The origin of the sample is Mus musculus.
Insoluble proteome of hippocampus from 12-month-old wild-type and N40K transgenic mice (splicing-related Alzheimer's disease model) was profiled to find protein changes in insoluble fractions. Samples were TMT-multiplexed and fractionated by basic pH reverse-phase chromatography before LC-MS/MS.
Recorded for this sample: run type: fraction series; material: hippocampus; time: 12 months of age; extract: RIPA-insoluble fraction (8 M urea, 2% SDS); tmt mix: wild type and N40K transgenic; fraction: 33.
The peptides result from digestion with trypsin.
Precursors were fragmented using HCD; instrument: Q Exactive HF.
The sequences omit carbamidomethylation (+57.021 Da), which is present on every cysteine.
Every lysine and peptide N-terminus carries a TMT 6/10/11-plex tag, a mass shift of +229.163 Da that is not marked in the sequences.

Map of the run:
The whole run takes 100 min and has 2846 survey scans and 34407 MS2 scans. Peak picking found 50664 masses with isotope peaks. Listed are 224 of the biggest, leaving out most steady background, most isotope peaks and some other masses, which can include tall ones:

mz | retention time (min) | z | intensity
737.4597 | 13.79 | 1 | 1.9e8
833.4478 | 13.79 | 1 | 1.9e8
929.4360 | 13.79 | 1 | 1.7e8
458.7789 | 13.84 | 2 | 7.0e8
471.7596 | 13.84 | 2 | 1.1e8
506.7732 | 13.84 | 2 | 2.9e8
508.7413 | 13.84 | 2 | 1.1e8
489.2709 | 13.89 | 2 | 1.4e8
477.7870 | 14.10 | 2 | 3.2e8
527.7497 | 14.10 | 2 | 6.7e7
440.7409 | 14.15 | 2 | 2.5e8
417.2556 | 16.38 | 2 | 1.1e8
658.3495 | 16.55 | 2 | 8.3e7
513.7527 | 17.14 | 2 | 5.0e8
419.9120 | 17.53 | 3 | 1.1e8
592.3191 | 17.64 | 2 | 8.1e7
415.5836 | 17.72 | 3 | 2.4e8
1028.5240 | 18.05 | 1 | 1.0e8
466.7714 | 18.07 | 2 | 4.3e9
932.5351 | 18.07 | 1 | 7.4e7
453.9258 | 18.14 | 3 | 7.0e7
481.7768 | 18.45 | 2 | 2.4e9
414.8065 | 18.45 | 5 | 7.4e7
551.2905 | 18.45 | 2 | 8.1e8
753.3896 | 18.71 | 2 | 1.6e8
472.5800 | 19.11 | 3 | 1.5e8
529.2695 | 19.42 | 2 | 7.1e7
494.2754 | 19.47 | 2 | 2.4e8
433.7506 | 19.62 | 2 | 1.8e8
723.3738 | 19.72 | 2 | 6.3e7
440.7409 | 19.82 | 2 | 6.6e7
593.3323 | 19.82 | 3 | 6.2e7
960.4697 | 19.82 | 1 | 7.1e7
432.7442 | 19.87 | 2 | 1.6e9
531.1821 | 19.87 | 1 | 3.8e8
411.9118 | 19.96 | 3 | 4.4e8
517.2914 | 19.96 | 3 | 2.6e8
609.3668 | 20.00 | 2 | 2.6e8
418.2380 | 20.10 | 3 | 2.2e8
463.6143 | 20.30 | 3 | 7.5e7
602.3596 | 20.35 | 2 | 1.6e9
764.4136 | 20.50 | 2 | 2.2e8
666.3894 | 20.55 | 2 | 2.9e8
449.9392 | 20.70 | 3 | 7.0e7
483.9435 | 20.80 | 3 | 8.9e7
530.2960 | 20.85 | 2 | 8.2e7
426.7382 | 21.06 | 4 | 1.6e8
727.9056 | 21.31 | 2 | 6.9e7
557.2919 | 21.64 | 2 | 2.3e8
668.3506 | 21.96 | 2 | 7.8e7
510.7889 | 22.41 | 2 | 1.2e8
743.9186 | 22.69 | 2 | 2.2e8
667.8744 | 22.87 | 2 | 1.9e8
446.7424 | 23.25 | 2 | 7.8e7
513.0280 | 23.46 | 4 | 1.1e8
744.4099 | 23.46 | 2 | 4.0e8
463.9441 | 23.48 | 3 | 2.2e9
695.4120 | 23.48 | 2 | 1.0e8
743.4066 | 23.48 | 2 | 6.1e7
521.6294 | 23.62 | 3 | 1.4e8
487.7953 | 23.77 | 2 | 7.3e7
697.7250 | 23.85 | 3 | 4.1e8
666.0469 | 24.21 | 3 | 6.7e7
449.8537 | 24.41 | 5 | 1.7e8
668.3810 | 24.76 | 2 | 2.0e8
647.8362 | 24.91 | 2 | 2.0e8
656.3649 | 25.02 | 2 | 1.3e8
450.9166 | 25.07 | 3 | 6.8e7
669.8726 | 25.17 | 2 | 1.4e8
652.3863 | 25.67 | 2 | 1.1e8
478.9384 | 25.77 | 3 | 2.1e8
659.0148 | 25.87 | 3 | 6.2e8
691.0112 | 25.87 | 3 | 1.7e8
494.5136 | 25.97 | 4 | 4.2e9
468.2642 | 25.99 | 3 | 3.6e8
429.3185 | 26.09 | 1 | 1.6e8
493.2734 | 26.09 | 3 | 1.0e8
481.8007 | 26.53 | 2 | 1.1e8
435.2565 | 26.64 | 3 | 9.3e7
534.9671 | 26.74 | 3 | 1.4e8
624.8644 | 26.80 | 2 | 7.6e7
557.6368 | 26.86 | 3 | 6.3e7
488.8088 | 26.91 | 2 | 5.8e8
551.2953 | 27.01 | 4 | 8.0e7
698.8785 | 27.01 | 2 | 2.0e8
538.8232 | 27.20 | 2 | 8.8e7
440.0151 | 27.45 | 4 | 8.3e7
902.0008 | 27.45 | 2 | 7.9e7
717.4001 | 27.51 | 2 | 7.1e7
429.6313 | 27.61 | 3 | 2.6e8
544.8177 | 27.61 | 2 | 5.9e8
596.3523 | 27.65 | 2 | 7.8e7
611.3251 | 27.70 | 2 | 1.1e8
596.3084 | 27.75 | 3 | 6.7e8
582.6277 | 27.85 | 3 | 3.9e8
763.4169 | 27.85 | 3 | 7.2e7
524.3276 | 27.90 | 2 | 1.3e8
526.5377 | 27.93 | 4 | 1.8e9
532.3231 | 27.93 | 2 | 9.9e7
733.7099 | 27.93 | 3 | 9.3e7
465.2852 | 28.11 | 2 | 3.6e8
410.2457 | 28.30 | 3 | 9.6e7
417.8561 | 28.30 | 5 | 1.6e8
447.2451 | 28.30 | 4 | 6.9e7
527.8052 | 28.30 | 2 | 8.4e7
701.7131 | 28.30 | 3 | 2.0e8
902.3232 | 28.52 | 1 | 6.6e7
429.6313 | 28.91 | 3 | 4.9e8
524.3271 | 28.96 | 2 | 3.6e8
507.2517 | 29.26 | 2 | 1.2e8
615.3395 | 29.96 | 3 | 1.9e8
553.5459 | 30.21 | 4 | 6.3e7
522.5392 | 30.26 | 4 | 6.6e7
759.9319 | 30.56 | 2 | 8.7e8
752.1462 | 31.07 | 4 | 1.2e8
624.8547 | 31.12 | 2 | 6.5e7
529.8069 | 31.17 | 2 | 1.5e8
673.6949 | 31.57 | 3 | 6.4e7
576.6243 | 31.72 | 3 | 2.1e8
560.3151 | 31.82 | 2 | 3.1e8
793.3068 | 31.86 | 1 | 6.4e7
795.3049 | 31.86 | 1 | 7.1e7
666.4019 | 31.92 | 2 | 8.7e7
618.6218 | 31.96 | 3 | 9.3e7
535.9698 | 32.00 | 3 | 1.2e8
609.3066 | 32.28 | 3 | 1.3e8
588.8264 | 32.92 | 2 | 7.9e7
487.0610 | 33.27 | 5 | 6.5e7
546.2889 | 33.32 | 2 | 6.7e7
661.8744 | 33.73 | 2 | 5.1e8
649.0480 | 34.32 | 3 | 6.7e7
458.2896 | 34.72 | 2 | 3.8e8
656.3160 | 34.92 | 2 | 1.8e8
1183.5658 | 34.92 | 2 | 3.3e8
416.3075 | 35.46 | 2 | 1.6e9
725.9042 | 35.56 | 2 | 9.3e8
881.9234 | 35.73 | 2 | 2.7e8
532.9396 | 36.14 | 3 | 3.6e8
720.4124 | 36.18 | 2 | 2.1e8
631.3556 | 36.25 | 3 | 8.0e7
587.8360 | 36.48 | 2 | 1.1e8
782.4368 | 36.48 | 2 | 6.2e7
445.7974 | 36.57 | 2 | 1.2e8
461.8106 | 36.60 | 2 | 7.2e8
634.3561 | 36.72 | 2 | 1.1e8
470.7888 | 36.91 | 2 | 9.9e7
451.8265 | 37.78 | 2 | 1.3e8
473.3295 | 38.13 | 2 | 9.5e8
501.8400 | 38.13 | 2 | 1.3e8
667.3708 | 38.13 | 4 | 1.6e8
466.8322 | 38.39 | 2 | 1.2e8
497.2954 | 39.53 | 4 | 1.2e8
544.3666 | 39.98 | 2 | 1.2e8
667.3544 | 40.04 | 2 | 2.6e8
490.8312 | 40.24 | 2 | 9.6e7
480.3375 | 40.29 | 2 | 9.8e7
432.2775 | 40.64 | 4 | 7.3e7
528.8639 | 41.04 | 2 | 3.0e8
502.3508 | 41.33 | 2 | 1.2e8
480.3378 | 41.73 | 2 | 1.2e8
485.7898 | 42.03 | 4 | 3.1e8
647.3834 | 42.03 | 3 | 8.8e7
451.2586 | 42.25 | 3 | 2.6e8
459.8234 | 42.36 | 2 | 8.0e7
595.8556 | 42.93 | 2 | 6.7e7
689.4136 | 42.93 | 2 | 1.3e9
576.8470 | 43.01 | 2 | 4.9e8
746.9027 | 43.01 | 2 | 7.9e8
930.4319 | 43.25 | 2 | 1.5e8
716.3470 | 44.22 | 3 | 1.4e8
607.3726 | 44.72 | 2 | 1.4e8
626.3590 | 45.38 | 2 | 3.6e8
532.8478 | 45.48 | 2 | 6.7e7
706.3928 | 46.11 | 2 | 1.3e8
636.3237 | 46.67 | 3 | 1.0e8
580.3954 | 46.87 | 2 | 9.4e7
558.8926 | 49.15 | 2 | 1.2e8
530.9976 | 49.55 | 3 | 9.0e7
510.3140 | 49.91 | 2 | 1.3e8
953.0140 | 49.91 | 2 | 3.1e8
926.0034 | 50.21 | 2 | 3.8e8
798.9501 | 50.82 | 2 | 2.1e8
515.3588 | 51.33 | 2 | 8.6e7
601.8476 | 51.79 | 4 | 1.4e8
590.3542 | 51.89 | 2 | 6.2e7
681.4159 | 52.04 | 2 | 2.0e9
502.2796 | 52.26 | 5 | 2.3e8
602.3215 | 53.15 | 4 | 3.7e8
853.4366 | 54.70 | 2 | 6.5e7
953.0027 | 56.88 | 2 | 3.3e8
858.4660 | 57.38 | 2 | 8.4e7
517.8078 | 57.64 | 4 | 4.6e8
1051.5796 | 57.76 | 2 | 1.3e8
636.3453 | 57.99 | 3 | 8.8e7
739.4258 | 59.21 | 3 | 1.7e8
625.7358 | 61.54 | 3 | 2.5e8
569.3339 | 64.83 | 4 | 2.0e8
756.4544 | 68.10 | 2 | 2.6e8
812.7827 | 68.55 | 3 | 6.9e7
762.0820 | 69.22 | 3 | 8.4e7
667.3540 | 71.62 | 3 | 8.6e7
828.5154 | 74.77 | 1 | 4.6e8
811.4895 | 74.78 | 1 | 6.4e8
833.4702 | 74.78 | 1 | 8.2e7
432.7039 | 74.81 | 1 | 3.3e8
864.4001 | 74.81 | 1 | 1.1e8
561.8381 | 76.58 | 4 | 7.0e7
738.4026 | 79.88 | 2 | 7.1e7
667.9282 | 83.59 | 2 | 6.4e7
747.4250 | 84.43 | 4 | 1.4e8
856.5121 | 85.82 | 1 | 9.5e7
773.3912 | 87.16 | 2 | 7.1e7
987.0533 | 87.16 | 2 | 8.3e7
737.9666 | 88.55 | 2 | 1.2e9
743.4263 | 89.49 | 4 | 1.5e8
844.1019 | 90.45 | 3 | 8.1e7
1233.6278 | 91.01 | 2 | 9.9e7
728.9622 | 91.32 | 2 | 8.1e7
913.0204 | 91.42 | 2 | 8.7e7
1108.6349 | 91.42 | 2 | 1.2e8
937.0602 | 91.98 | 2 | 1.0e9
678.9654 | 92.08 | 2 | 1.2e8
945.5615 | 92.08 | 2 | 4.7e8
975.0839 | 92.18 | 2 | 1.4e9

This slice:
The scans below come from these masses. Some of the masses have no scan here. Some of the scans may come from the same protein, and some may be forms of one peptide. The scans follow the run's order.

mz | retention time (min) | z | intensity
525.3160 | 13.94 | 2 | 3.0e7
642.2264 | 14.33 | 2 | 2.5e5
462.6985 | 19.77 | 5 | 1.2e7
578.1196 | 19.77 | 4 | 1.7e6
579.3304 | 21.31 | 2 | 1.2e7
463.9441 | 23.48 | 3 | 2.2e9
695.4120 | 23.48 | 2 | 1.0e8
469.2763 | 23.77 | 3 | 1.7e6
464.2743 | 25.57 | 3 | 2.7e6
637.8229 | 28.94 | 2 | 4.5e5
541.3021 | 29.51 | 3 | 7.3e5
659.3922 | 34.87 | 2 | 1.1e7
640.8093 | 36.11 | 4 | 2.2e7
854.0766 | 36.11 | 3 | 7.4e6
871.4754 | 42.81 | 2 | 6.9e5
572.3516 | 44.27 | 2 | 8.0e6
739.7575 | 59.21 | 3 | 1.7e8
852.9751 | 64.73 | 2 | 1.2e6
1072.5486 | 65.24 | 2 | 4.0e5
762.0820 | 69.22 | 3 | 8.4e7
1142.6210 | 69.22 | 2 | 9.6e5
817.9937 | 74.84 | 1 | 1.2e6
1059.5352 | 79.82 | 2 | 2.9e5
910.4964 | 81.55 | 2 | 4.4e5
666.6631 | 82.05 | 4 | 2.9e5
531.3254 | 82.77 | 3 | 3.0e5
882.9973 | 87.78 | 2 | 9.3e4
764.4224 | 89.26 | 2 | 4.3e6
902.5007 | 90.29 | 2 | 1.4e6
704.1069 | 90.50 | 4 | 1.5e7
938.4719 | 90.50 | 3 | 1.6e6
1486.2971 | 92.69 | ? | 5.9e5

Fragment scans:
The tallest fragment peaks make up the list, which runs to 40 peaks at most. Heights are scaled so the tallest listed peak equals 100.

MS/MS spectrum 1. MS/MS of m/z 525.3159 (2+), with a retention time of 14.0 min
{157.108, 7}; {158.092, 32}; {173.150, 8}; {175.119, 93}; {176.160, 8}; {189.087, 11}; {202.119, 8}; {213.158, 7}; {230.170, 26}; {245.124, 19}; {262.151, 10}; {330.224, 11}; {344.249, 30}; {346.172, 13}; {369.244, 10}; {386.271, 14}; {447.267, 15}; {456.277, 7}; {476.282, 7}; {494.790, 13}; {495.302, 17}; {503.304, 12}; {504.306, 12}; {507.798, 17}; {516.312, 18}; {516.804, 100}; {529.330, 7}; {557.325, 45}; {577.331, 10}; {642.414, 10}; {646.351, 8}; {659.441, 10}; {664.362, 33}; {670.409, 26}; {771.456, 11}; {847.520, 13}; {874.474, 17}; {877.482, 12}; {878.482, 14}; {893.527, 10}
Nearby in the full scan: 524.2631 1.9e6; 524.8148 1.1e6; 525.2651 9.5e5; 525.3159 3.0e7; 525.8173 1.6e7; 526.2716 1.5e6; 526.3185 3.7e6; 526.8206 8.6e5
Match: RSTITSR [probable] / RSTLTSR [outside chance]
The sequence fits with Ile and with Leu.
Peak labels under the best match: 157.108: y(1)-H2O | 158.092: y(1)-NH3 | 175.119: y(1) | 189.087: internal ST | 230.170: intact tag | 245.124: y(2)-NH3 | 262.151: y(2) | 346.172: y(3)-NH3 | 386.271: b(1) | 456.277: b(2)-NH3 | 476.282: y(4) | 516.312: prec-H2O^2+ | 516.804: prec-NH3^2+ | 557.325: b(3)-NH3 | 577.331: y(5) | 646.351: y(6)-H2O | 664.362: y(6) | 670.409: b(4)-NH3 | 771.456: b(5)-NH3

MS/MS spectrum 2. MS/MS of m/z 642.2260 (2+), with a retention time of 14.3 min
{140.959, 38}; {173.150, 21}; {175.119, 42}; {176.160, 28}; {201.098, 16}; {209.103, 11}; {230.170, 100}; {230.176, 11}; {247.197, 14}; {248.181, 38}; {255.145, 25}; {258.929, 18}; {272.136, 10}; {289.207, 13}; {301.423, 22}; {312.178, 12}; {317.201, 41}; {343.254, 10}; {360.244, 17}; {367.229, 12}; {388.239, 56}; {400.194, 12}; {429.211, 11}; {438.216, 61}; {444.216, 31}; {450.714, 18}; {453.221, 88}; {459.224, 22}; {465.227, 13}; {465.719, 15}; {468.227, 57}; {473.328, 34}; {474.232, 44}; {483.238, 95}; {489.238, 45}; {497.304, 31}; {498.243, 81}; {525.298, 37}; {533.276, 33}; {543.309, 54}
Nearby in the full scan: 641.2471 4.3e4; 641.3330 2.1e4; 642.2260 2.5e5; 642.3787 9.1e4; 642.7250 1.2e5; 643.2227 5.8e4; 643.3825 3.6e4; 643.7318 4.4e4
Match: no peptide assigned

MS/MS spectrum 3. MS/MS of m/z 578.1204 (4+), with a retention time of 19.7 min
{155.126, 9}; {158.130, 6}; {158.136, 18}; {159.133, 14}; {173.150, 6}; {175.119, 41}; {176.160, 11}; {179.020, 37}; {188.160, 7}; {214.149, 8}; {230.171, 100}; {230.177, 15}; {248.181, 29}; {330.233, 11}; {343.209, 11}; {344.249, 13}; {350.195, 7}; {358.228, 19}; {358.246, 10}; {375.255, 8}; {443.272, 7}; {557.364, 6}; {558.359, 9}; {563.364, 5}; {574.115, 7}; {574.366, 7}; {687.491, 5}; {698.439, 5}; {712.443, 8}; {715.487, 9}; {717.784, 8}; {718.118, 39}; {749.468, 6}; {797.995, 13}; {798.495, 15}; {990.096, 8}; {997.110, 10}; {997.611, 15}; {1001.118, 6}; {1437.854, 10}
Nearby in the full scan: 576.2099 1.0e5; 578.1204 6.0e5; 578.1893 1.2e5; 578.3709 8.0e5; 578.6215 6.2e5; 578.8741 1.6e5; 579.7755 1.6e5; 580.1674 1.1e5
Match: QKPPQKSKQPAR [probable]
Peak labels: 175.119: y(1) | 230.171: intact tag | 330.233: a(1) | 343.209: y(3) | 358.228: b(1) | 358.246: b(2)^2+ | 687.491: a(2) | 715.487: b(2) | 749.468: y(9)^2+ | 797.995: y(10)^2+ | 798.495: y(10)^2+ isotope

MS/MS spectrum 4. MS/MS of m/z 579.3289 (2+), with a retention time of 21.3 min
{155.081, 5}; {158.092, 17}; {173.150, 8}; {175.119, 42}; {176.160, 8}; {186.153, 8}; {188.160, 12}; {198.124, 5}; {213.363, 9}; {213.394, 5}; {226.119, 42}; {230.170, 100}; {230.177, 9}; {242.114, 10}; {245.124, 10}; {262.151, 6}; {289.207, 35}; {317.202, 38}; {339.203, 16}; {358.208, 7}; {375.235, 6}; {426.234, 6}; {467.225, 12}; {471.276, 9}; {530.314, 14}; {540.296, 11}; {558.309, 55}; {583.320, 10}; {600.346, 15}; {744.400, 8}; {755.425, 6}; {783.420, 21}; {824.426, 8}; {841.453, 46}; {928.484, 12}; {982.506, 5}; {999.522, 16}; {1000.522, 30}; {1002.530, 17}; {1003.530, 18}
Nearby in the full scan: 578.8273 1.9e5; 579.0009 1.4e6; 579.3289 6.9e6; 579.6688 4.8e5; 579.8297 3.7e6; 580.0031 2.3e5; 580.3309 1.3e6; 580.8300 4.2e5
Match: SPGSPQLSR [secure]
Peak labels: 155.081: internal PG | 158.092: y(1)-NH3 | 175.119: y(1) | 198.124: internal PQ-CO | 226.119: internal PQ | 230.170: intact tag | 242.114: internal PGS | 245.124: y(2)-NH3 | 262.151: y(2) | 289.207: a(1) | 317.202: b(1) | 339.203: internal PQL | 358.208: y(3)-NH3 | 375.235: y(3) | 426.234: internal SPQL | 467.225: internal PGSPQ | 471.276: b(3) | 530.314: a(4) | 540.296: b(4)-H2O | 558.309: b(4) | 583.320: y(5)-NH3 | 600.346: y(5) | 744.400: y(7) | 755.425: a(6) | 783.420: b(6) | 824.426: y(8)-NH3 | 841.453: y(8)

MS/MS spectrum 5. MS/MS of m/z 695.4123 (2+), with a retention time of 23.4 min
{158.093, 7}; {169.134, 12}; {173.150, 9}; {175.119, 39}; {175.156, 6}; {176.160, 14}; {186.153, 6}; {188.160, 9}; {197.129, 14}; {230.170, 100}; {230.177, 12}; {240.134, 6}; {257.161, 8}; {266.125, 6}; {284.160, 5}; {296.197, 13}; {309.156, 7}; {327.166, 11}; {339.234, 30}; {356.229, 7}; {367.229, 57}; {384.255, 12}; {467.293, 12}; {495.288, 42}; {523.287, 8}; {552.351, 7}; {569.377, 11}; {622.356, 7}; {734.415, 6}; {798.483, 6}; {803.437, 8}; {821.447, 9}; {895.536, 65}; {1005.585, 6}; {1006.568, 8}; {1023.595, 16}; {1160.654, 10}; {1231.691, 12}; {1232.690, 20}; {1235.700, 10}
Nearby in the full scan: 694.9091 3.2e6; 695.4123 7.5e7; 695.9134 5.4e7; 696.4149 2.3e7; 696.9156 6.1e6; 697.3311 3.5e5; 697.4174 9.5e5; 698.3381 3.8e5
Match: HQPAASPVVVR [secure]
Peak labels: 158.093: y(1)-NH3 | 169.134: internal PV-CO | 175.119: y(1) | 197.129: internal PV | 230.170: intact tag | 240.134: internal PAA | 257.161: y(2)-NH3 | 284.160: internal SPV | 296.197: internal PVV | 327.166: internal PAAS | 339.234: a(1) | 356.229: y(3)-NH3 | 367.229: b(1) | 467.293: a(2) | 495.288: b(2) | 523.287: internal PAASPV | 552.351: y(5)-NH3 | 569.377: y(5) | 734.415: b(5) | 798.483: y(8) | 803.437: b(6)-H2O | 821.447: b(6) | 895.536: y(9) | 1005.585: y(10)-H2O | 1006.568: y(10)-NH3 | 1023.595: y(10)

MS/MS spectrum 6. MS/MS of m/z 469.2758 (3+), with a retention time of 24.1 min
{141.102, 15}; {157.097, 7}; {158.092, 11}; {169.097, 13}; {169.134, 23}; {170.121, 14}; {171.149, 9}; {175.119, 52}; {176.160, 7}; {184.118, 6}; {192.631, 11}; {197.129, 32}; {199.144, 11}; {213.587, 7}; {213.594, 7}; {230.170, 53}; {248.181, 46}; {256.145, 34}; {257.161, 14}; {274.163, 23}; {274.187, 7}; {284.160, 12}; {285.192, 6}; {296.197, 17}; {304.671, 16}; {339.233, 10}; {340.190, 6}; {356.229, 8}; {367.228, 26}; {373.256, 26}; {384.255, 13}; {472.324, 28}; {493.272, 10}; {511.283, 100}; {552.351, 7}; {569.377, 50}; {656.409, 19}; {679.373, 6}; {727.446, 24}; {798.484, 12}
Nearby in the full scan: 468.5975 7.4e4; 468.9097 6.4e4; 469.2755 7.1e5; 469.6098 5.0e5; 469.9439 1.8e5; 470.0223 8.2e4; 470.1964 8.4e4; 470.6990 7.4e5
Match: no peptide assigned

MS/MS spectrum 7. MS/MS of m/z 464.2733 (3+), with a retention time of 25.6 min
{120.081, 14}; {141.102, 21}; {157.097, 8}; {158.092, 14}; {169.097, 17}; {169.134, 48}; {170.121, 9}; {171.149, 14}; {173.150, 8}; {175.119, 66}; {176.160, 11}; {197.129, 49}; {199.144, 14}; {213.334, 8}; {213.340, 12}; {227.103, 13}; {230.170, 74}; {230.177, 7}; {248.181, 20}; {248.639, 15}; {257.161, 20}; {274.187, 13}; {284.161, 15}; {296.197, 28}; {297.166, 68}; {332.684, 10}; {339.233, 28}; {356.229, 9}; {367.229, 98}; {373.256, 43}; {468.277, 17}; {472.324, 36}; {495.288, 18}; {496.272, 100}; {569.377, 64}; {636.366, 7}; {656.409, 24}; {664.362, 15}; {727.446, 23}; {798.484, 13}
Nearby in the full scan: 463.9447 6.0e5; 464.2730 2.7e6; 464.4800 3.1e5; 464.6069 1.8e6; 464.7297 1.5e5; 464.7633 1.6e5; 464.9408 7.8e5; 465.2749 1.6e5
Against scan 5, the neutral mass is about 0.99 Da heavier. The peaks in common include that scan's b(1), y(1), y(5) and y(8). Shifted by that mass: that scan's b(2) to 496.272.
Match: HQ[+0.9840]PAASPVVVR [secure]
Peak labels: 141.102: internal PA-CO | 158.092: y(1)-NH3 | 169.097: internal PA | 169.134: internal PV-CO | 171.149: internal VV-CO | 175.119: y(1) | 197.129: internal PV | 199.144: internal VV | 227.103: internal Q[+0.9840]P | 230.170: intact tag | 248.639: b(2)^2+ | 257.161: y(2)-NH3 | 274.187: y(2) | 284.161: internal SPV | 296.197: internal PVV | 297.166: b(3)^2+ | 332.684: b(4)^2+ | 339.233: a(1) | 356.229: y(3)-NH3 | 367.229: b(1) | 373.256: y(3) | 468.277: a(2) | 472.324: y(4) | 496.272: b(2) | 569.377: y(5) | 636.366: a(4) | 656.409: y(6) | 664.362: b(4) | 727.446: y(7) | 798.484: y(8)

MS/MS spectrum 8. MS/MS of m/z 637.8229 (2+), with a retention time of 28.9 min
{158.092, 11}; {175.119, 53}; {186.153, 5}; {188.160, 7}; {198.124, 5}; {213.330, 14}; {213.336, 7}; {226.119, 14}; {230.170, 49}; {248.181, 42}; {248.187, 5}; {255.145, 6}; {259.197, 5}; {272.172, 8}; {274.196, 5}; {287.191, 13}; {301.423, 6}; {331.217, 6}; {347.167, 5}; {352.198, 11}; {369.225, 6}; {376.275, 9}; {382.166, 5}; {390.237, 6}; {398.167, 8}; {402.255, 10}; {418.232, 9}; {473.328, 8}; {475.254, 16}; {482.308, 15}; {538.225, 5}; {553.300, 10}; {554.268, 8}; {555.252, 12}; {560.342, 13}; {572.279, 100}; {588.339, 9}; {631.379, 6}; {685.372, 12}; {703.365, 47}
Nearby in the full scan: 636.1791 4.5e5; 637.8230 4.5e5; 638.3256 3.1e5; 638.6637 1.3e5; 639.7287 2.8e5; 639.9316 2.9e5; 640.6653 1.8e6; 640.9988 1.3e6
Match: GMGLDPQGDR [secure]
Peak labels: 158.092: y(1)-NH3 | 175.119: y(1) | 198.124: internal PQ-CO | 226.119: internal PQ | 230.170: intact tag | 259.197: a(1) | 287.191: b(1) | 347.167: y(3) | 390.237: a(2) | 398.167: internal DPQG | 418.232: b(2) | 475.254: b(3) | 554.268: y(5)-H2O | 555.252: y(5)-NH3 | 560.342: a(4) | 572.279: y(5) | 588.339: b(4) | 703.365: b(5)

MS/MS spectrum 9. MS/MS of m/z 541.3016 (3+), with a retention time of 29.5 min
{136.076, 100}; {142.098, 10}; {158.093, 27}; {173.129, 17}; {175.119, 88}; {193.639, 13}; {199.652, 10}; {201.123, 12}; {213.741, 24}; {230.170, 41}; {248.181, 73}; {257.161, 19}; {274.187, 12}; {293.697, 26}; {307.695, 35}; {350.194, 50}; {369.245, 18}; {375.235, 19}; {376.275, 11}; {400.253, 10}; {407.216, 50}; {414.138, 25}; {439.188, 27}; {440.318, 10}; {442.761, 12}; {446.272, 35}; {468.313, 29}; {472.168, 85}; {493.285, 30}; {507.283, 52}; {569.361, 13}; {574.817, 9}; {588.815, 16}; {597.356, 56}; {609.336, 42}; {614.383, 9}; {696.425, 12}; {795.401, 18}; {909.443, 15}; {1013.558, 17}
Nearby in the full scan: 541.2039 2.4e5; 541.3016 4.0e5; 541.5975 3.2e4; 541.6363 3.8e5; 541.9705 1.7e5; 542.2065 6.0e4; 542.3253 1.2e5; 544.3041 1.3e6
Match: RVEVNGEYATVR [secure]
Peak labels: 136.076: Imm-Y | 158.093: y(1)-NH3 | 173.129: internal TV-CO | 175.119: y(1) | 193.639: b(1)^2+ | 201.123: internal TV | 230.170: intact tag | 257.161: y(2)-NH3 | 274.187: y(2) | 307.695: b(3)^2+ | 375.235: y(3) | 442.761: b(6)^2+ | 446.272: y(4) | 468.313: b(2)-NH3 | 507.283: b(7)^2+ | 588.815: b(8)^2+ | 597.356: b(3)-NH3 | 609.336: y(5) | 614.383: b(3) | 696.425: b(4)-NH3 | 795.401: y(7) | 909.443: y(8) | 1013.558: b(7)

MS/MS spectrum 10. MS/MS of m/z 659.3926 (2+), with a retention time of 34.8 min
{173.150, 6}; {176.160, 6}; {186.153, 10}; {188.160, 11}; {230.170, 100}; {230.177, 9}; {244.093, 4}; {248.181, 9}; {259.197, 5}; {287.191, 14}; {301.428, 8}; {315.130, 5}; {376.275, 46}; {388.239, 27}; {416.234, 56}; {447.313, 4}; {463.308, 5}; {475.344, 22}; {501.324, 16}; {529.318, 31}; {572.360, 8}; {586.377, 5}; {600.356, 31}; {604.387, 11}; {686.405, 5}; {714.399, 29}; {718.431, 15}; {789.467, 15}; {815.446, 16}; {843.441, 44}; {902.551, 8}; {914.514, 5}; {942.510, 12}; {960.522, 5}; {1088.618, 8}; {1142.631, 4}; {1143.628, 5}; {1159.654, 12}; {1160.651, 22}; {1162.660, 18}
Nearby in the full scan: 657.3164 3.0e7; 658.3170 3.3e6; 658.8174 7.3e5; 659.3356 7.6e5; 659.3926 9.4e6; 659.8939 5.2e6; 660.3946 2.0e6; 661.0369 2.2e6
Match: GELANEVK [secure]
Peak labels: 230.170: intact tag | 244.093: internal NE | 259.197: a(1) | 287.191: b(1) | 315.130: internal ANE | 376.275: y(1) | 388.239: a(2) | 416.234: b(2) | 475.344: y(2) | 501.324: a(3) | 529.318: b(3) | 572.360: a(4) | 586.377: y(3)-H2O | 600.356: b(4) | 604.387: y(3) | 686.405: a(5) | 714.399: b(5) | 718.431: y(4) | 789.467: y(5) | 815.446: a(6) | 843.441: b(6) | 902.551: y(6) | 914.514: a(7) | 942.510: b(7)

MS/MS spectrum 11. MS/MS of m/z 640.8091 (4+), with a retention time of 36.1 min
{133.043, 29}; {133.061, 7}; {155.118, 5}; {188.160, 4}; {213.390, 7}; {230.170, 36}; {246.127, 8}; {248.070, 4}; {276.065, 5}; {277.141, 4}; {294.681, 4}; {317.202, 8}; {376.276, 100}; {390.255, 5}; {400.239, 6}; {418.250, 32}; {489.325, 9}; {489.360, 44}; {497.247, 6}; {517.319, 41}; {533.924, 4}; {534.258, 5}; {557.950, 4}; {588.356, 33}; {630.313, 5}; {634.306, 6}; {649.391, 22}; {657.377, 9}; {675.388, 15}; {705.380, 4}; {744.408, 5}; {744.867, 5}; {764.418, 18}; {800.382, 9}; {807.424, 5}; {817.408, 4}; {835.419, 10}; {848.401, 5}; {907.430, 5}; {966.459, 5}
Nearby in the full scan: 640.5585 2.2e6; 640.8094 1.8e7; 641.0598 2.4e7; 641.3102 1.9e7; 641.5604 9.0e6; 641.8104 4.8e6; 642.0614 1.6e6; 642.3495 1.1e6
Match: STVASEGDYGETGIEAFELEAR [probable]
Peak labels: 230.170: intact tag | 317.202: b(1) | 390.255: a(2) | 400.239: b(2)-H2O | 418.250: b(2) | 489.325: a(3) | 517.319: b(3) | 588.356: b(4) | 657.377: b(5)-H2O | 675.388: b(5)

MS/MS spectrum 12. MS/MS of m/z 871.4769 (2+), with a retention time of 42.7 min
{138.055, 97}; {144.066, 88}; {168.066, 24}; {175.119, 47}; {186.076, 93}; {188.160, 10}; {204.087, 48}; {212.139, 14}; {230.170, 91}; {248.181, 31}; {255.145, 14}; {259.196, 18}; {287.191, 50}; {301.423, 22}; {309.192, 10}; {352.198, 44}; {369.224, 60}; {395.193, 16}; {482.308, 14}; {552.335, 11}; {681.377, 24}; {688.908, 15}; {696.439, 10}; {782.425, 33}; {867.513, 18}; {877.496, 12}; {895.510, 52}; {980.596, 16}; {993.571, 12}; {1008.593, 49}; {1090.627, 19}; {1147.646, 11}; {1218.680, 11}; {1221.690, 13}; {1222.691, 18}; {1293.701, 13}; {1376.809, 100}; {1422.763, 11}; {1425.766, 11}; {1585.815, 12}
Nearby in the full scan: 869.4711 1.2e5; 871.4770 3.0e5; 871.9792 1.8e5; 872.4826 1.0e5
Match: GPPAET[+365.1322]LLPPR [probable]
Peak labels: 138.055: oxonium HexNAc fragment | 144.066: oxonium HexNAc fragment | 168.066: oxonium HexNAc-2H2O | 175.119: y(1) | 186.076: oxonium HexNAc-H2O | 204.087: oxonium HexNAc | 230.170: intact tag | 255.145: y(2)-NH3 | 259.196: a(1) | 287.191: b(1) | 352.198: y(3)-NH3 | 369.224: y(3) | 395.193: internal PPAE | 482.308: y(4) | 552.335: b(4) | 681.377: b(5) | 688.908: Y0^2+ | 696.439: y(6) | 782.425: b(6) | 867.513: a(7) | 877.496: b(7)-H2O | 895.510: b(7) | 980.596: a(8) | 993.571: y(9) | 1008.593: b(8) | 1090.627: y(10) | 1376.809: Y0

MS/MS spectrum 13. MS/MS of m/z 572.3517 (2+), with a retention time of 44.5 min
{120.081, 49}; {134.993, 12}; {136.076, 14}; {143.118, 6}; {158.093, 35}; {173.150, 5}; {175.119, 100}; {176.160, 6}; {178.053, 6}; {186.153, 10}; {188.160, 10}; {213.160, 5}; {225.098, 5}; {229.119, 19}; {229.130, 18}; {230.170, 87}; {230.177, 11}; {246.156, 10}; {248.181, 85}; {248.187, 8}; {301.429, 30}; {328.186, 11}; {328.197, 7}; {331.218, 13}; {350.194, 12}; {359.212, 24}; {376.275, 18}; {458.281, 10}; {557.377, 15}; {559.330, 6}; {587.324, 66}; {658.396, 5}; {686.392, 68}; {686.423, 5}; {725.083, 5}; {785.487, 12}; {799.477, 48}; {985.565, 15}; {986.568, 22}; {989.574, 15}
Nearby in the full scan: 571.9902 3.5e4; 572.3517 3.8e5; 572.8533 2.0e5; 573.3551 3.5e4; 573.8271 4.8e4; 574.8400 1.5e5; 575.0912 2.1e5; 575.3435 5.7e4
Match: EVEVLVAR [secure]
Peak labels: 158.093: y(1)-NH3 | 175.119: y(1) | 213.160: internal VL | 229.119: internal VE | 229.130: y(2)-NH3 | 230.170: intact tag | 246.156: y(2) | 328.186: internal VEV | 328.197: y(3)-NH3 | 331.218: a(1) | 359.212: b(1) | 458.281: b(2) | 557.377: y(5) | 559.330: a(3) | 587.324: b(3) | 658.396: a(4) | 686.392: b(4) | 686.423: y(6) | 785.487: y(7) | 799.477: b(5)

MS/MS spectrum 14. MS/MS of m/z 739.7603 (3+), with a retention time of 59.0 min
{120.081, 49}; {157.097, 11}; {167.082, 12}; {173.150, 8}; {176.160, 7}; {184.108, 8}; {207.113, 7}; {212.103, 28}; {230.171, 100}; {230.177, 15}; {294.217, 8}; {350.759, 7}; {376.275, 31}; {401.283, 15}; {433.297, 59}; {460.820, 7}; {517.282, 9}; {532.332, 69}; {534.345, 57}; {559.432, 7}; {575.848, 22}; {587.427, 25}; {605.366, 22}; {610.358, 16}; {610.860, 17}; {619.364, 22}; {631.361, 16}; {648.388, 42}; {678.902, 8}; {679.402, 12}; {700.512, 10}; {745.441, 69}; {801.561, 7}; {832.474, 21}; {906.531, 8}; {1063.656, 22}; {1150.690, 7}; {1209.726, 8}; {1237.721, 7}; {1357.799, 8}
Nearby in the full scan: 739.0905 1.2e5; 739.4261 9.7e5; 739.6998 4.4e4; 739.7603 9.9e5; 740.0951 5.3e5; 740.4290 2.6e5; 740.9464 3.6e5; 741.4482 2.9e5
Match: FISPASQVAICLALISGQL [uncertain]
Peak labels: 120.081: Imm-F | 230.171: intact tag | 745.441: b(5) | 832.474: b(6)

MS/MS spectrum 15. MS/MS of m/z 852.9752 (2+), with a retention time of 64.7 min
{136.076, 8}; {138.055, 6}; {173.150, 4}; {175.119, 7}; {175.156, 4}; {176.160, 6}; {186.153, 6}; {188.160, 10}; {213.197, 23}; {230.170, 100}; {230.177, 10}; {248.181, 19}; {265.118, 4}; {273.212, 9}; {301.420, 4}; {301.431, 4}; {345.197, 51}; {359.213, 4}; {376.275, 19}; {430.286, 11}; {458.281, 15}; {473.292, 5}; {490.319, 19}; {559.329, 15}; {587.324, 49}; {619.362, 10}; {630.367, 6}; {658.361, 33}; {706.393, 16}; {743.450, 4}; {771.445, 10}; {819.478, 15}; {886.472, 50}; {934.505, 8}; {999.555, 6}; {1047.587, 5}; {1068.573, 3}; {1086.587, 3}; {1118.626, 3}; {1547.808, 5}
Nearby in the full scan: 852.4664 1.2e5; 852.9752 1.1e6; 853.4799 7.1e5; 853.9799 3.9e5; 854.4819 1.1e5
Match: DLEALDLSENK [secure]
Peak labels: 230.170: intact tag | 345.197: b(1) | 376.275: y(1) | 430.286: a(2) | 458.281: b(2) | 473.292: y(2)-NH3 | 490.319: y(2) | 559.329: a(3) | 587.324: b(3) | 619.362: y(3) | 630.367: a(4) | 658.361: b(4) | 706.393: y(4) | 743.450: a(5) | 771.445: b(5) | 819.478: y(5) | 886.472: b(6) | 934.505: y(6) | 999.555: b(7) | 1047.587: y(7) | 1068.573: b(8)-H2O | 1086.587: b(8) | 1118.626: y(8)

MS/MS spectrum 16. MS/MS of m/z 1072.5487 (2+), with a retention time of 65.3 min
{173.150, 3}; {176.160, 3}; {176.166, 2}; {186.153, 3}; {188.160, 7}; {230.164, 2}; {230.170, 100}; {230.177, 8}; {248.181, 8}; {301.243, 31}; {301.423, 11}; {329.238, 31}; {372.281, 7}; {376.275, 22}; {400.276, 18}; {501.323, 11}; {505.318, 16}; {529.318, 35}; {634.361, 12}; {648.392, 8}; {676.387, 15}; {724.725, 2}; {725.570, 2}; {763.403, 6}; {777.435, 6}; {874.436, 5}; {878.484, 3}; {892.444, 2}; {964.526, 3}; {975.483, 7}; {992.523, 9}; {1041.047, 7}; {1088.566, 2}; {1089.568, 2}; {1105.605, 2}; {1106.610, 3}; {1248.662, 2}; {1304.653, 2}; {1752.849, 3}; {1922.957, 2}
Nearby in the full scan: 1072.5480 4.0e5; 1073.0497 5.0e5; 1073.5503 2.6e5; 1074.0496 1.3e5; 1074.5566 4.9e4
Match: VAEFTTNLM[+15.9949]EEEEK [secure]
Peak labels: 230.170: intact tag | 301.243: a(1) | 329.238: b(1) | 372.281: a(2) | 376.275: y(1) | 400.276: b(2) | 501.323: a(3) | 505.318: y(2) | 529.318: b(3) | 634.361: y(3) | 648.392: a(4) | 676.387: b(4) | 763.403: y(4) | 777.435: b(5) | 874.436: y(5)-H2O | 878.484: b(6) | 892.444: y(5) | 964.526: a(7) | 975.483: y(6)-CH4SO | 992.523: b(7) | 1088.566: y(7)-CH4SO | 1089.568: y(7)-CH4SO isotope | 1105.605: b(8) | 1106.610: b(8) isotope

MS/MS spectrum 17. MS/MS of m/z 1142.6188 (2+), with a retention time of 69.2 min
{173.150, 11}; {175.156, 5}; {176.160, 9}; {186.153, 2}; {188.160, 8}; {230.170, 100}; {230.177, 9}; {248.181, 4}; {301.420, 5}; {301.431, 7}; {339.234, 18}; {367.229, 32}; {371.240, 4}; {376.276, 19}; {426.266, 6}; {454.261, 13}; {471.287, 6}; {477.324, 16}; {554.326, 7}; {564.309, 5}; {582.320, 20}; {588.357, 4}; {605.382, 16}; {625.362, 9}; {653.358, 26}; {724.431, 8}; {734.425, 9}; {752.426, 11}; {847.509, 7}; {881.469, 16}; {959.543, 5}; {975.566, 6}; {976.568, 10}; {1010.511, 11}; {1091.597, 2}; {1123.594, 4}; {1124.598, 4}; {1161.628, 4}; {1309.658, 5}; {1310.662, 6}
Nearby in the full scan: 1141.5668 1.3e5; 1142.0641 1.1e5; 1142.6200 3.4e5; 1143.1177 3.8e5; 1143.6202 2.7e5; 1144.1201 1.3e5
Match: HSQAVEELADQLEQTK [secure]
Peak labels: 230.170: intact tag | 339.234: a(1) | 367.229: b(1) | 376.276: y(1) | 426.266: a(2) | 454.261: b(2) | 477.324: y(2) | 554.326: a(3) | 564.309: b(3)-H2O | 582.320: b(3) | 588.357: y(3)-NH3 | 605.382: y(3) | 625.362: a(4) | 653.358: b(4) | 724.431: a(5) | 734.425: y(4) | 752.426: b(5) | 847.509: y(5) | 881.469: b(6) | 975.566: y(6) | 1010.511: b(7) | 1123.594: b(8) | 1124.598: b(8) isotope | 1161.628: y(8) | 1309.658: b(10) | 1310.662: b(10) isotope

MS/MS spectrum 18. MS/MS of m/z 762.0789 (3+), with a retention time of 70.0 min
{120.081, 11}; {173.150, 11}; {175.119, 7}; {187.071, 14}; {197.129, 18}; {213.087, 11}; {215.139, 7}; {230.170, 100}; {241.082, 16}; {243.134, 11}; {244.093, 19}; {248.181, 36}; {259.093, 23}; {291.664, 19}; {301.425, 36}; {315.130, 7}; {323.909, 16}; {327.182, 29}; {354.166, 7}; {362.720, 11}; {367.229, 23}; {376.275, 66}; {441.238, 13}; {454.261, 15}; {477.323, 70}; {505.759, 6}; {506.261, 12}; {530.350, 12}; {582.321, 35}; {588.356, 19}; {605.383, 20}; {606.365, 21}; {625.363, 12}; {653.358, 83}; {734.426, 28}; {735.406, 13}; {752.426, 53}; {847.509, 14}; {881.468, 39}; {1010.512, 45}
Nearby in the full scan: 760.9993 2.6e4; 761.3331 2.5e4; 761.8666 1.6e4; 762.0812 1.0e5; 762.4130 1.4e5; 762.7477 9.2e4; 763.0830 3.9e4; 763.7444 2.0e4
The same neutral mass as scan 17, at another charge. Recurring here: that scan's b(5), b(6), b(7), y(1), y(2), y(3), y(4) and y(5).
Match: HSQAVEELADQLEQTK [secure]
Peak labels: 187.071: internal AD | 215.139: internal EL-CO | 230.170: intact tag | 241.082: internal EE-H2O | 243.134: internal EL | 244.093: internal DQ | 259.093: internal EE | 291.664: b(3)^2+ | 315.130: internal ADQ | 327.182: b(4)^2+ | 367.229: b(1) | 376.275: y(1) | 441.238: b(6)^2+ | 454.261: b(2) | 477.323: y(2) | 505.759: b(7)^2+ | 582.321: b(3) | 588.356: y(3)-NH3 | 605.383: y(3) | 625.363: a(4) | 653.358: b(4) | 734.426: y(4) | 735.406: b(5)-NH3 | 752.426: b(5) | 847.509: y(5) | 881.468: b(6) | 1010.512: b(7)

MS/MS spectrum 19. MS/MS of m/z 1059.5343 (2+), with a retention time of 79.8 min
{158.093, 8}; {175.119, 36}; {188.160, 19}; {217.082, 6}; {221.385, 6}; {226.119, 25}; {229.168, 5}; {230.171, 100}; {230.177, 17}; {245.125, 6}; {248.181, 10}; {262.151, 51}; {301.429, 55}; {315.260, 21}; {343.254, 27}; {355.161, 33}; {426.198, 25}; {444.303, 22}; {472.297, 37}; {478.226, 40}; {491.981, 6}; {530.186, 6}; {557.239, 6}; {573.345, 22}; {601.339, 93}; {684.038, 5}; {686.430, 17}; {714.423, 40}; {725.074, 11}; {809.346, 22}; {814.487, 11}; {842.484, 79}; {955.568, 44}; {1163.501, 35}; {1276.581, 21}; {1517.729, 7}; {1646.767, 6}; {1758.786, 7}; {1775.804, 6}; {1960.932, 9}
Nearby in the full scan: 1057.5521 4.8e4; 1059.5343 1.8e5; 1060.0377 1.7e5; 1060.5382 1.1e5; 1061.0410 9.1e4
Match: LEELQLPQEAMESESR [secure]
Peak labels: 158.093: y(1)-NH3 | 175.119: y(1) | 217.082: internal ES | 226.119: internal PQ | 230.171: intact tag | 245.125: y(2)-NH3 | 262.151: y(2) | 315.260: a(1) | 343.254: b(1) | 355.161: internal PQE | 426.198: internal PQEA | 444.303: a(2) | 472.297: b(2) | 478.226: y(4) | 557.239: internal PQEAM | 573.345: a(3) | 601.339: b(3) | 686.430: a(4) | 714.423: b(4) | 809.346: y(7) | 814.487: a(5) | 842.484: b(5) | 955.568: b(6) | 1163.501: y(10) | 1276.581: y(11) | 1517.729: y(13) | 1646.767: y(14) | 1758.786: y(15)-NH3 | 1775.804: y(15)

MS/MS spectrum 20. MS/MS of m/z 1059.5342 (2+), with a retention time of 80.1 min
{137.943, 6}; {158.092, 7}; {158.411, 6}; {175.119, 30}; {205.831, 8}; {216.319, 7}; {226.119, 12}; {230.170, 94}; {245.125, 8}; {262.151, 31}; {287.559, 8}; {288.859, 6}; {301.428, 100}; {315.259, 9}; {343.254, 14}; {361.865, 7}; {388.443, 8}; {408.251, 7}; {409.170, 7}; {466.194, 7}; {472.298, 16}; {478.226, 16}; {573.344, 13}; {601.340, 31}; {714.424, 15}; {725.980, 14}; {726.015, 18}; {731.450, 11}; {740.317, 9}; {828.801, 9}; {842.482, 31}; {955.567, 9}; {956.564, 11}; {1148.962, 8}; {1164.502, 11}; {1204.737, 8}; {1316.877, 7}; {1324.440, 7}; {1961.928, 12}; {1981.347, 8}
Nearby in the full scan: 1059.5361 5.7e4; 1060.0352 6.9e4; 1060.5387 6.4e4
Same precursor as scan 19 and at about the same time. The peaks in common include that scan's b(2), b(3), b(4), b(5), b(6), y(1), y(2) and y(4).
Match: LEELQLPQEAMESESR [secure]
Peak labels: 158.092: y(1)-NH3 | 175.119: y(1) | 230.170: intact tag | 245.125: y(2)-NH3 | 262.151: y(2) | 315.259: a(1) | 343.254: b(1) | 472.298: b(2) | 478.226: y(4) | 573.344: a(3) | 601.340: b(3) | 714.424: b(4) | 842.482: b(5) | 955.567: b(6)

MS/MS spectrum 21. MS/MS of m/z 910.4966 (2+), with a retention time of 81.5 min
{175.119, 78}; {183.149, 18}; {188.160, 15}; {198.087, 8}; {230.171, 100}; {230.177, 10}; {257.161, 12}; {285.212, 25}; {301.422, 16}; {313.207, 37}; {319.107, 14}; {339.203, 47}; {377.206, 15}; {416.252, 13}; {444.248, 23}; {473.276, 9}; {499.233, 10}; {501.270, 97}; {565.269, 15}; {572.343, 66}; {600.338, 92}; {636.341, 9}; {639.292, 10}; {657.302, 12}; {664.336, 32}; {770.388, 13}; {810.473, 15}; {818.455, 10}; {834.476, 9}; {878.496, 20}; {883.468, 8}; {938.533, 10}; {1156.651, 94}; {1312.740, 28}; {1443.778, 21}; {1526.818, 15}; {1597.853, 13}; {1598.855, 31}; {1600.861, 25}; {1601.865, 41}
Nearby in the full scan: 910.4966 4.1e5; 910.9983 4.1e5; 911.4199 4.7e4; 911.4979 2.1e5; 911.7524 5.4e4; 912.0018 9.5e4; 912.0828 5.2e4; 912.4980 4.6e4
Match: M[+15.9949]MGVPLQCSALLVR [probable]
Peak labels: 175.119: y(1) | 230.171: intact tag | 257.161: y(2)-NH3 | 319.107: internal CSA | 339.203: internal PLQ | 377.206: b(1) | 444.248: b(2)-CH4SO | 499.233: internal PLQC | 501.270: b(3)-CH4SO | 565.269: b(3) | 600.338: b(4)-CH4SO | 636.341: a(4) | 657.302: internal PLQCSA | 664.336: b(4) | 810.473: b(6)-CH4SO | 818.455: y(7) | 878.496: prec-CH4SO^2+ | 938.533: b(7)-CH4SO | 1156.651: y(10) | 1312.740: y(12) | 1443.778: y(13)

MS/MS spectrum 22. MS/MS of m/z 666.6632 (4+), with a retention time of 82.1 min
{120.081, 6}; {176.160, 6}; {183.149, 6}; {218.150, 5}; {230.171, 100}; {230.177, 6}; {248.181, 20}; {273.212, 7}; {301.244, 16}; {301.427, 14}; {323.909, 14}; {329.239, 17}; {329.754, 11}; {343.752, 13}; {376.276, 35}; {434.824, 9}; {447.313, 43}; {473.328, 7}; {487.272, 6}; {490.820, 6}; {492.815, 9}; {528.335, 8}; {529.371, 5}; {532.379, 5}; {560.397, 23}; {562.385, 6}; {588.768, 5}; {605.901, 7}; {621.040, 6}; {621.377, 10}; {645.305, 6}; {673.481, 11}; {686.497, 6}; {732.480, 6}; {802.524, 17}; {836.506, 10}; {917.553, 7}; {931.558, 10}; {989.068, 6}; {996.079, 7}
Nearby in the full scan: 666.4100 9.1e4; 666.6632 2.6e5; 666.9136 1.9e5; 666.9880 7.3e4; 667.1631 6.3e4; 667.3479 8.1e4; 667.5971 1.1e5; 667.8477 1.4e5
Match: VKPLLNSIRHEDELLAK isolated at M+1 [secure]
Peak labels: 230.171: intact tag | 301.244: a(1) | 329.239: b(1) | 343.752: b(2)^2+ | 376.276: y(1) | 447.313: y(2) | 560.397: y(3) | 562.385: b(6)^2+ | 605.901: b(7)^2+ | 621.040: b(12)^3+ | 621.377: b(12)^3+ isotope | 673.481: y(4) | 686.497: b(2) | 802.524: y(5) | 917.553: y(6) | 989.068: y(15)^2+

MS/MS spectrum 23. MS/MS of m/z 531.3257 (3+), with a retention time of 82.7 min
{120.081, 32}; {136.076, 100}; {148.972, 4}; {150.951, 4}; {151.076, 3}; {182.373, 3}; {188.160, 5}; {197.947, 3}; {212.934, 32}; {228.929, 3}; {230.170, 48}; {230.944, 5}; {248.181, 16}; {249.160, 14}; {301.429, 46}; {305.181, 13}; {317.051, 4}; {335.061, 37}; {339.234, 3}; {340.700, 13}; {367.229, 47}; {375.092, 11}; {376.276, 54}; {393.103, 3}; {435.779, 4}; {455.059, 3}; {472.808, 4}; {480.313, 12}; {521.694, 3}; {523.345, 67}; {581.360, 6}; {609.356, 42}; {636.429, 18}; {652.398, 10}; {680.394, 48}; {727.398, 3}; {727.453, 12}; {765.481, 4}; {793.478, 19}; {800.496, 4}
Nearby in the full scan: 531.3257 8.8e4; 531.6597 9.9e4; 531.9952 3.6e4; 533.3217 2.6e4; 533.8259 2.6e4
Match: HLEALYLFK [secure]
Peak labels: 120.081: Imm-F | 136.076: Imm-Y | 230.170: intact tag | 305.181: b(3)^2+ | 339.234: a(1) | 340.700: b(4)^2+ | 367.229: b(1) | 376.276: y(1) | 480.313: b(2) | 523.345: y(2) | 581.360: a(3) | 609.356: b(3) | 636.429: y(3) | 652.398: a(4) | 680.394: b(4) | 765.481: a(5) | 793.478: b(5)

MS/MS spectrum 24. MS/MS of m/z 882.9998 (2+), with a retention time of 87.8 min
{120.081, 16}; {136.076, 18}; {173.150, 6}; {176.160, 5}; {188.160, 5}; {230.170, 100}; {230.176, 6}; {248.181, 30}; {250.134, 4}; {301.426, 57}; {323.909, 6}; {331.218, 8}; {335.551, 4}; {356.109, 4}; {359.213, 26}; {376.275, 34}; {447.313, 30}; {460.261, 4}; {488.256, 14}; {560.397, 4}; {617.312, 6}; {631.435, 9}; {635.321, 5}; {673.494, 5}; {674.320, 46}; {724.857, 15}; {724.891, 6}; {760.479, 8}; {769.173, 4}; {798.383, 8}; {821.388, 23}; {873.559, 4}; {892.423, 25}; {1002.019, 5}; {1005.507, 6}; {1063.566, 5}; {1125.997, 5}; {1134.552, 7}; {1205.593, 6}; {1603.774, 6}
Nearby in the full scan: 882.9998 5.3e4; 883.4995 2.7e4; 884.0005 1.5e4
Match: EQ[+0.9840]ADFAIEALAK [favoured] / EQ[+0.9840]ADFALEALAK [outside chance]
The sequence fits with Ile and with Leu.
Peak labels under the best match: 120.081: Imm-F | 230.170: intact tag | 331.218: a(1) | 359.213: b(1) | 376.275: y(1) | 447.313: y(2) | 460.261: a(2) | 488.256: b(2) | 560.397: y(3) | 631.435: y(4) | 674.320: b(4) | 760.479: y(5) | 821.388: b(5) | 873.559: y(6) | 892.423: b(6) | 1005.507: b(7) | 1134.552: b(8) | 1205.593: b(9)

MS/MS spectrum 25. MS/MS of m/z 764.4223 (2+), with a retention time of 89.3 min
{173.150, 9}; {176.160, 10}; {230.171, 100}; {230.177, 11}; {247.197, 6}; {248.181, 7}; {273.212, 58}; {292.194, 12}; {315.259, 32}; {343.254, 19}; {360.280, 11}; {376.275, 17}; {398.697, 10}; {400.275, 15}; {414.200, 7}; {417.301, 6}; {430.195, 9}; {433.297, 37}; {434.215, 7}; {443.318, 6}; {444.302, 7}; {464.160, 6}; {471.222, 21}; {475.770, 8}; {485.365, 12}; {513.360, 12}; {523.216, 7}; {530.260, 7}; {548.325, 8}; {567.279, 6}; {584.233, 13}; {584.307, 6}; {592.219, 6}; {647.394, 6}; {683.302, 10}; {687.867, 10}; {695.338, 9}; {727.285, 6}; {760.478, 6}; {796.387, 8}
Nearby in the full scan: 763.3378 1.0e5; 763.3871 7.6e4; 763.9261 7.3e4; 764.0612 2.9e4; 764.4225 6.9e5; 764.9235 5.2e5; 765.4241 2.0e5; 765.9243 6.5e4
Match: no reliable match

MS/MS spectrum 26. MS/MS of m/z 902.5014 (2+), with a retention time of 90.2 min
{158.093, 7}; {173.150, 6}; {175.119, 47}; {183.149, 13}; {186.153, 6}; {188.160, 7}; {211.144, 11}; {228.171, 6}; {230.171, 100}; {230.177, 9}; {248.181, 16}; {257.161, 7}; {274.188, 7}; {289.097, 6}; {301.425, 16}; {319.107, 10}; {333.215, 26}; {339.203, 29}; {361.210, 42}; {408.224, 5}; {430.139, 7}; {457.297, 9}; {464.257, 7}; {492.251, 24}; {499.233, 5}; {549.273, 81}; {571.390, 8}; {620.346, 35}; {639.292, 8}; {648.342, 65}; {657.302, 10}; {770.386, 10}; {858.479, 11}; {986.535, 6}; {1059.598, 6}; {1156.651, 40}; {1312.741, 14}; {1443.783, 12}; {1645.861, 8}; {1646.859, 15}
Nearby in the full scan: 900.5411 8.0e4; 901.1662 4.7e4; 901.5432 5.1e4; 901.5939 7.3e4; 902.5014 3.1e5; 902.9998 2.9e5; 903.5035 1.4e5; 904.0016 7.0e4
Against scan 21, the neutral mass is about 15.99 Da lighter. Recurring here: that scan's y(1), y(10), y(12) and y(13). Shifted by that mass: that scan's b(1) to 361.210, b(3) to 549.273, b(4) to 648.342.
Match: MMGVPLQCSALLVR [secure]
Peak labels: 158.093: y(1)-NH3 | 175.119: y(1) | 183.149: internal PL-CO | 211.144: internal PL | 230.171: intact tag | 257.161: y(2)-NH3 | 274.188: y(2) | 289.097: internal QC | 319.107: internal CSA | 333.215: a(1) | 339.203: internal PLQ | 361.210: b(1) | 464.257: a(2) | 492.251: b(2) | 499.233: internal PLQC | 549.273: b(3) | 571.390: y(5) | 620.346: a(4) | 648.342: b(4) | 657.302: internal PLQCSA | 858.479: b(6) | 986.535: b(7) | 1059.598: y(9) | 1156.651: y(10) | 1312.741: y(12) | 1443.783: y(13)

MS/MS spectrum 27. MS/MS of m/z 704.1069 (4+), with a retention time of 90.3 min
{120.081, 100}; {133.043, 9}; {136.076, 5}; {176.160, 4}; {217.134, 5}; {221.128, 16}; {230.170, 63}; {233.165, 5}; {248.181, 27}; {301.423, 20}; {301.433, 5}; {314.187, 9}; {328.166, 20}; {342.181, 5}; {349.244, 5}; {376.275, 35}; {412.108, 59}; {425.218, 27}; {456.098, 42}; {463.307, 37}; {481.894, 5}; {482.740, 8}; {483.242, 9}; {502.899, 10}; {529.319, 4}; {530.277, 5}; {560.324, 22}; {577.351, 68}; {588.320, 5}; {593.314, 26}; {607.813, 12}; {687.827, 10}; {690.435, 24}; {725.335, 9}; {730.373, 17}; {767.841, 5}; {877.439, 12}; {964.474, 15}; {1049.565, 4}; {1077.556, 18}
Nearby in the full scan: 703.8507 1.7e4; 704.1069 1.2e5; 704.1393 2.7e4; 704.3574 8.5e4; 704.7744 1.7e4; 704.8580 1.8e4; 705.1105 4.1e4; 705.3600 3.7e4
Match: FSEHFSIHCCPPFTFLNSK [secure]
Peak labels: 120.081: Imm-F | 133.043: Imm-C(cam) | 230.170: intact tag | 342.181: internal PPF | 349.244: a(1) | 376.275: y(1) | 463.307: y(2) | 482.740: b(6)^2+ | 483.242: b(6)^2+ isotope | 530.277: b(7)-H2O^2+ | 560.324: y(3)-NH3 | 577.351: y(3) | 593.314: b(3) | 607.813: b(8)^2+ | 687.827: b(9)^2+ | 690.435: y(4) | 730.373: b(4) | 767.841: b(10)^2+ | 877.439: b(5) | 964.474: b(6) | 1049.565: a(7) | 1077.556: b(7)

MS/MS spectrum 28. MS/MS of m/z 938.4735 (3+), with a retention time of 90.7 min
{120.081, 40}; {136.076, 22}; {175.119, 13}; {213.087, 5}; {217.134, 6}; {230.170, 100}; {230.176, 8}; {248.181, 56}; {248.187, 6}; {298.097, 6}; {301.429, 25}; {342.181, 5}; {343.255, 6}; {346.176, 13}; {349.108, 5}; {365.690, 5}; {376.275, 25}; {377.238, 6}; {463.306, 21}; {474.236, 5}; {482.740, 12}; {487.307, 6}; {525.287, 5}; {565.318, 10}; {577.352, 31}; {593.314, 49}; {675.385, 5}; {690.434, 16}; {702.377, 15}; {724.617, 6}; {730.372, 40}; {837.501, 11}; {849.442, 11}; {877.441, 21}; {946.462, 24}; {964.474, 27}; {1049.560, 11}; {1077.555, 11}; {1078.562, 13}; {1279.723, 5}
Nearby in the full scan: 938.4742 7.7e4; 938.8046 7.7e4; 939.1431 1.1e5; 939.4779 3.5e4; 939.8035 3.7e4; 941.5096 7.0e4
Same neutral mass as scan 27, at another charge and at about the same time. The peaks in common include scan 27's b(5), b(6), b(6)^2+, b(7), y(1), y(2), y(3) and y(4).
Match: FSEHFSIHCCPPFTFLNSK [secure]
Peak labels: 120.081: Imm-F | 230.170: intact tag | 298.097: internal HC | 342.181: internal PPF | 346.176: internal PFT | 365.690: b(4)^2+ | 376.275: y(1) | 377.238: b(1) | 463.306: y(2) | 482.740: b(6)^2+ | 565.318: a(3) | 577.352: y(3) | 593.314: b(3) | 690.434: y(4) | 702.377: a(4) | 730.372: b(4) | 837.501: y(5) | 849.442: a(5) | 877.441: b(5) | 946.462: b(6)-H2O | 964.474: b(6) | 1049.560: a(7) | 1077.555: b(7) | 1078.562: b(7) isotope | 1279.723: y(9)

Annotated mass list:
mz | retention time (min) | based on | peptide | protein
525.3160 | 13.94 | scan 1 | RSTITSR | H2bc18 (or a close relative)
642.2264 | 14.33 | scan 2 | unlabelled | -
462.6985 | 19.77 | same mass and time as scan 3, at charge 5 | QKPPQKSKQPAR | Mobp
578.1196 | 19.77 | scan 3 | QKPPQKSKQPAR | Mobp
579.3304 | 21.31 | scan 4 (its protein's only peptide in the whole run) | SPGSPQLSR | Syn3 (rests on one peptide)
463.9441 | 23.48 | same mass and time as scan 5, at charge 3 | HQPAASPVVVR | Mobp
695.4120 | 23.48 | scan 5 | HQPAASPVVVR | Mobp
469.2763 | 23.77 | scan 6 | unlabelled | -
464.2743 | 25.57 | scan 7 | HQ[+0.9840]PAASPVVVR | Mobp
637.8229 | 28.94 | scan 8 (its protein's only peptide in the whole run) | GMGLDPQGDR | Dennd11 (rests on one peptide)
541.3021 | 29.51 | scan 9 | RVEVNGEYATVR | Tbce
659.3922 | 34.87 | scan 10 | GELANEVK | Myh9
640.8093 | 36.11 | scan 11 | STVASEGDYGETGIEAFELEAR | Grm2
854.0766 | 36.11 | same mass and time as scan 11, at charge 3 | STVASEGDYGETGIEAFELEAR | Grm2
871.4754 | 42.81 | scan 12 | GPPAET[+365.1322]LLPPR | Bcan
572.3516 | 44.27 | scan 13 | EVEVLVAR | Bcan
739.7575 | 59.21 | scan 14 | FISPASQVAICLALISGQL (uncertain) | Grm2, if the peptide is right
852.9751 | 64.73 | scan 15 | DLEALDLSENK | Tbce
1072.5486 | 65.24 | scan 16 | VAEFTTNLM[+15.9949]EEEEK | Myh9
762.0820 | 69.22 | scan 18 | HSQAVEELADQLEQTK | Myh9
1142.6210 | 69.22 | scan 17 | HSQAVEELADQLEQTK | Myh9
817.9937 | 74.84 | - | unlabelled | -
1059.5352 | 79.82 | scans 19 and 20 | LEELQLPQEAMESESR | Bcan
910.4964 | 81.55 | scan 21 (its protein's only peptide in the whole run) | M[+15.9949]MGVPLQCSALLVR | Gad2 (rests on one peptide)
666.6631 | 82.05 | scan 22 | VKPLLNSIRHEDELLAK isolated at M+1 | Myh9
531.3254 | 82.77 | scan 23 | HLEALYLFK | Nup98
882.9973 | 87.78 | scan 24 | EQ[+0.9840]ADFAIEALAK (I or L uncertain) | Myh9 (or a close relative)
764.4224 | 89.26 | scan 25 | unlabelled | -
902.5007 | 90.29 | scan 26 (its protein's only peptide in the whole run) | MMGVPLQCSALLVR | Gad2 (rests on one peptide)
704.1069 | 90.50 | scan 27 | FSEHFSIHCCPPFTFLNSK | Mobp
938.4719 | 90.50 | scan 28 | FSEHFSIHCCPPFTFLNSK | Mobp
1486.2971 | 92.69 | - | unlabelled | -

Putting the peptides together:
- Scans 3, 5, 7, 27 and 28: 3 peptides of Myelin-associated oligodendrocyte basic protein (Mobp, Q9D2P8). These scans cover residues 18-36, 80-90 and 137-148 of its 170 residues.
- Scans 9 and 15: 2 peptides of Tubulin-specific chaperone E (Tbce, Q8CIV8). These scans cover residues 13-24 and 180-190 of its 524 residues.
- Scans 10, 16, 17, 18, 22 and 24: 5 peptides of Myosin-9 (Myh9, Q8VDD5). These scans cover residues 408-419, 834-850, 1001-1014, 1194-1209 and 1227-1234 of its 1960 residues. 1 of the peptides could also come from a close relative.
- Scans 12, 13, 19 and 20: 3 peptides of Brevican core protein (Bcan, Q61361). These scans cover residues 86-93, 382-397 and 516-526 of its 883 residues.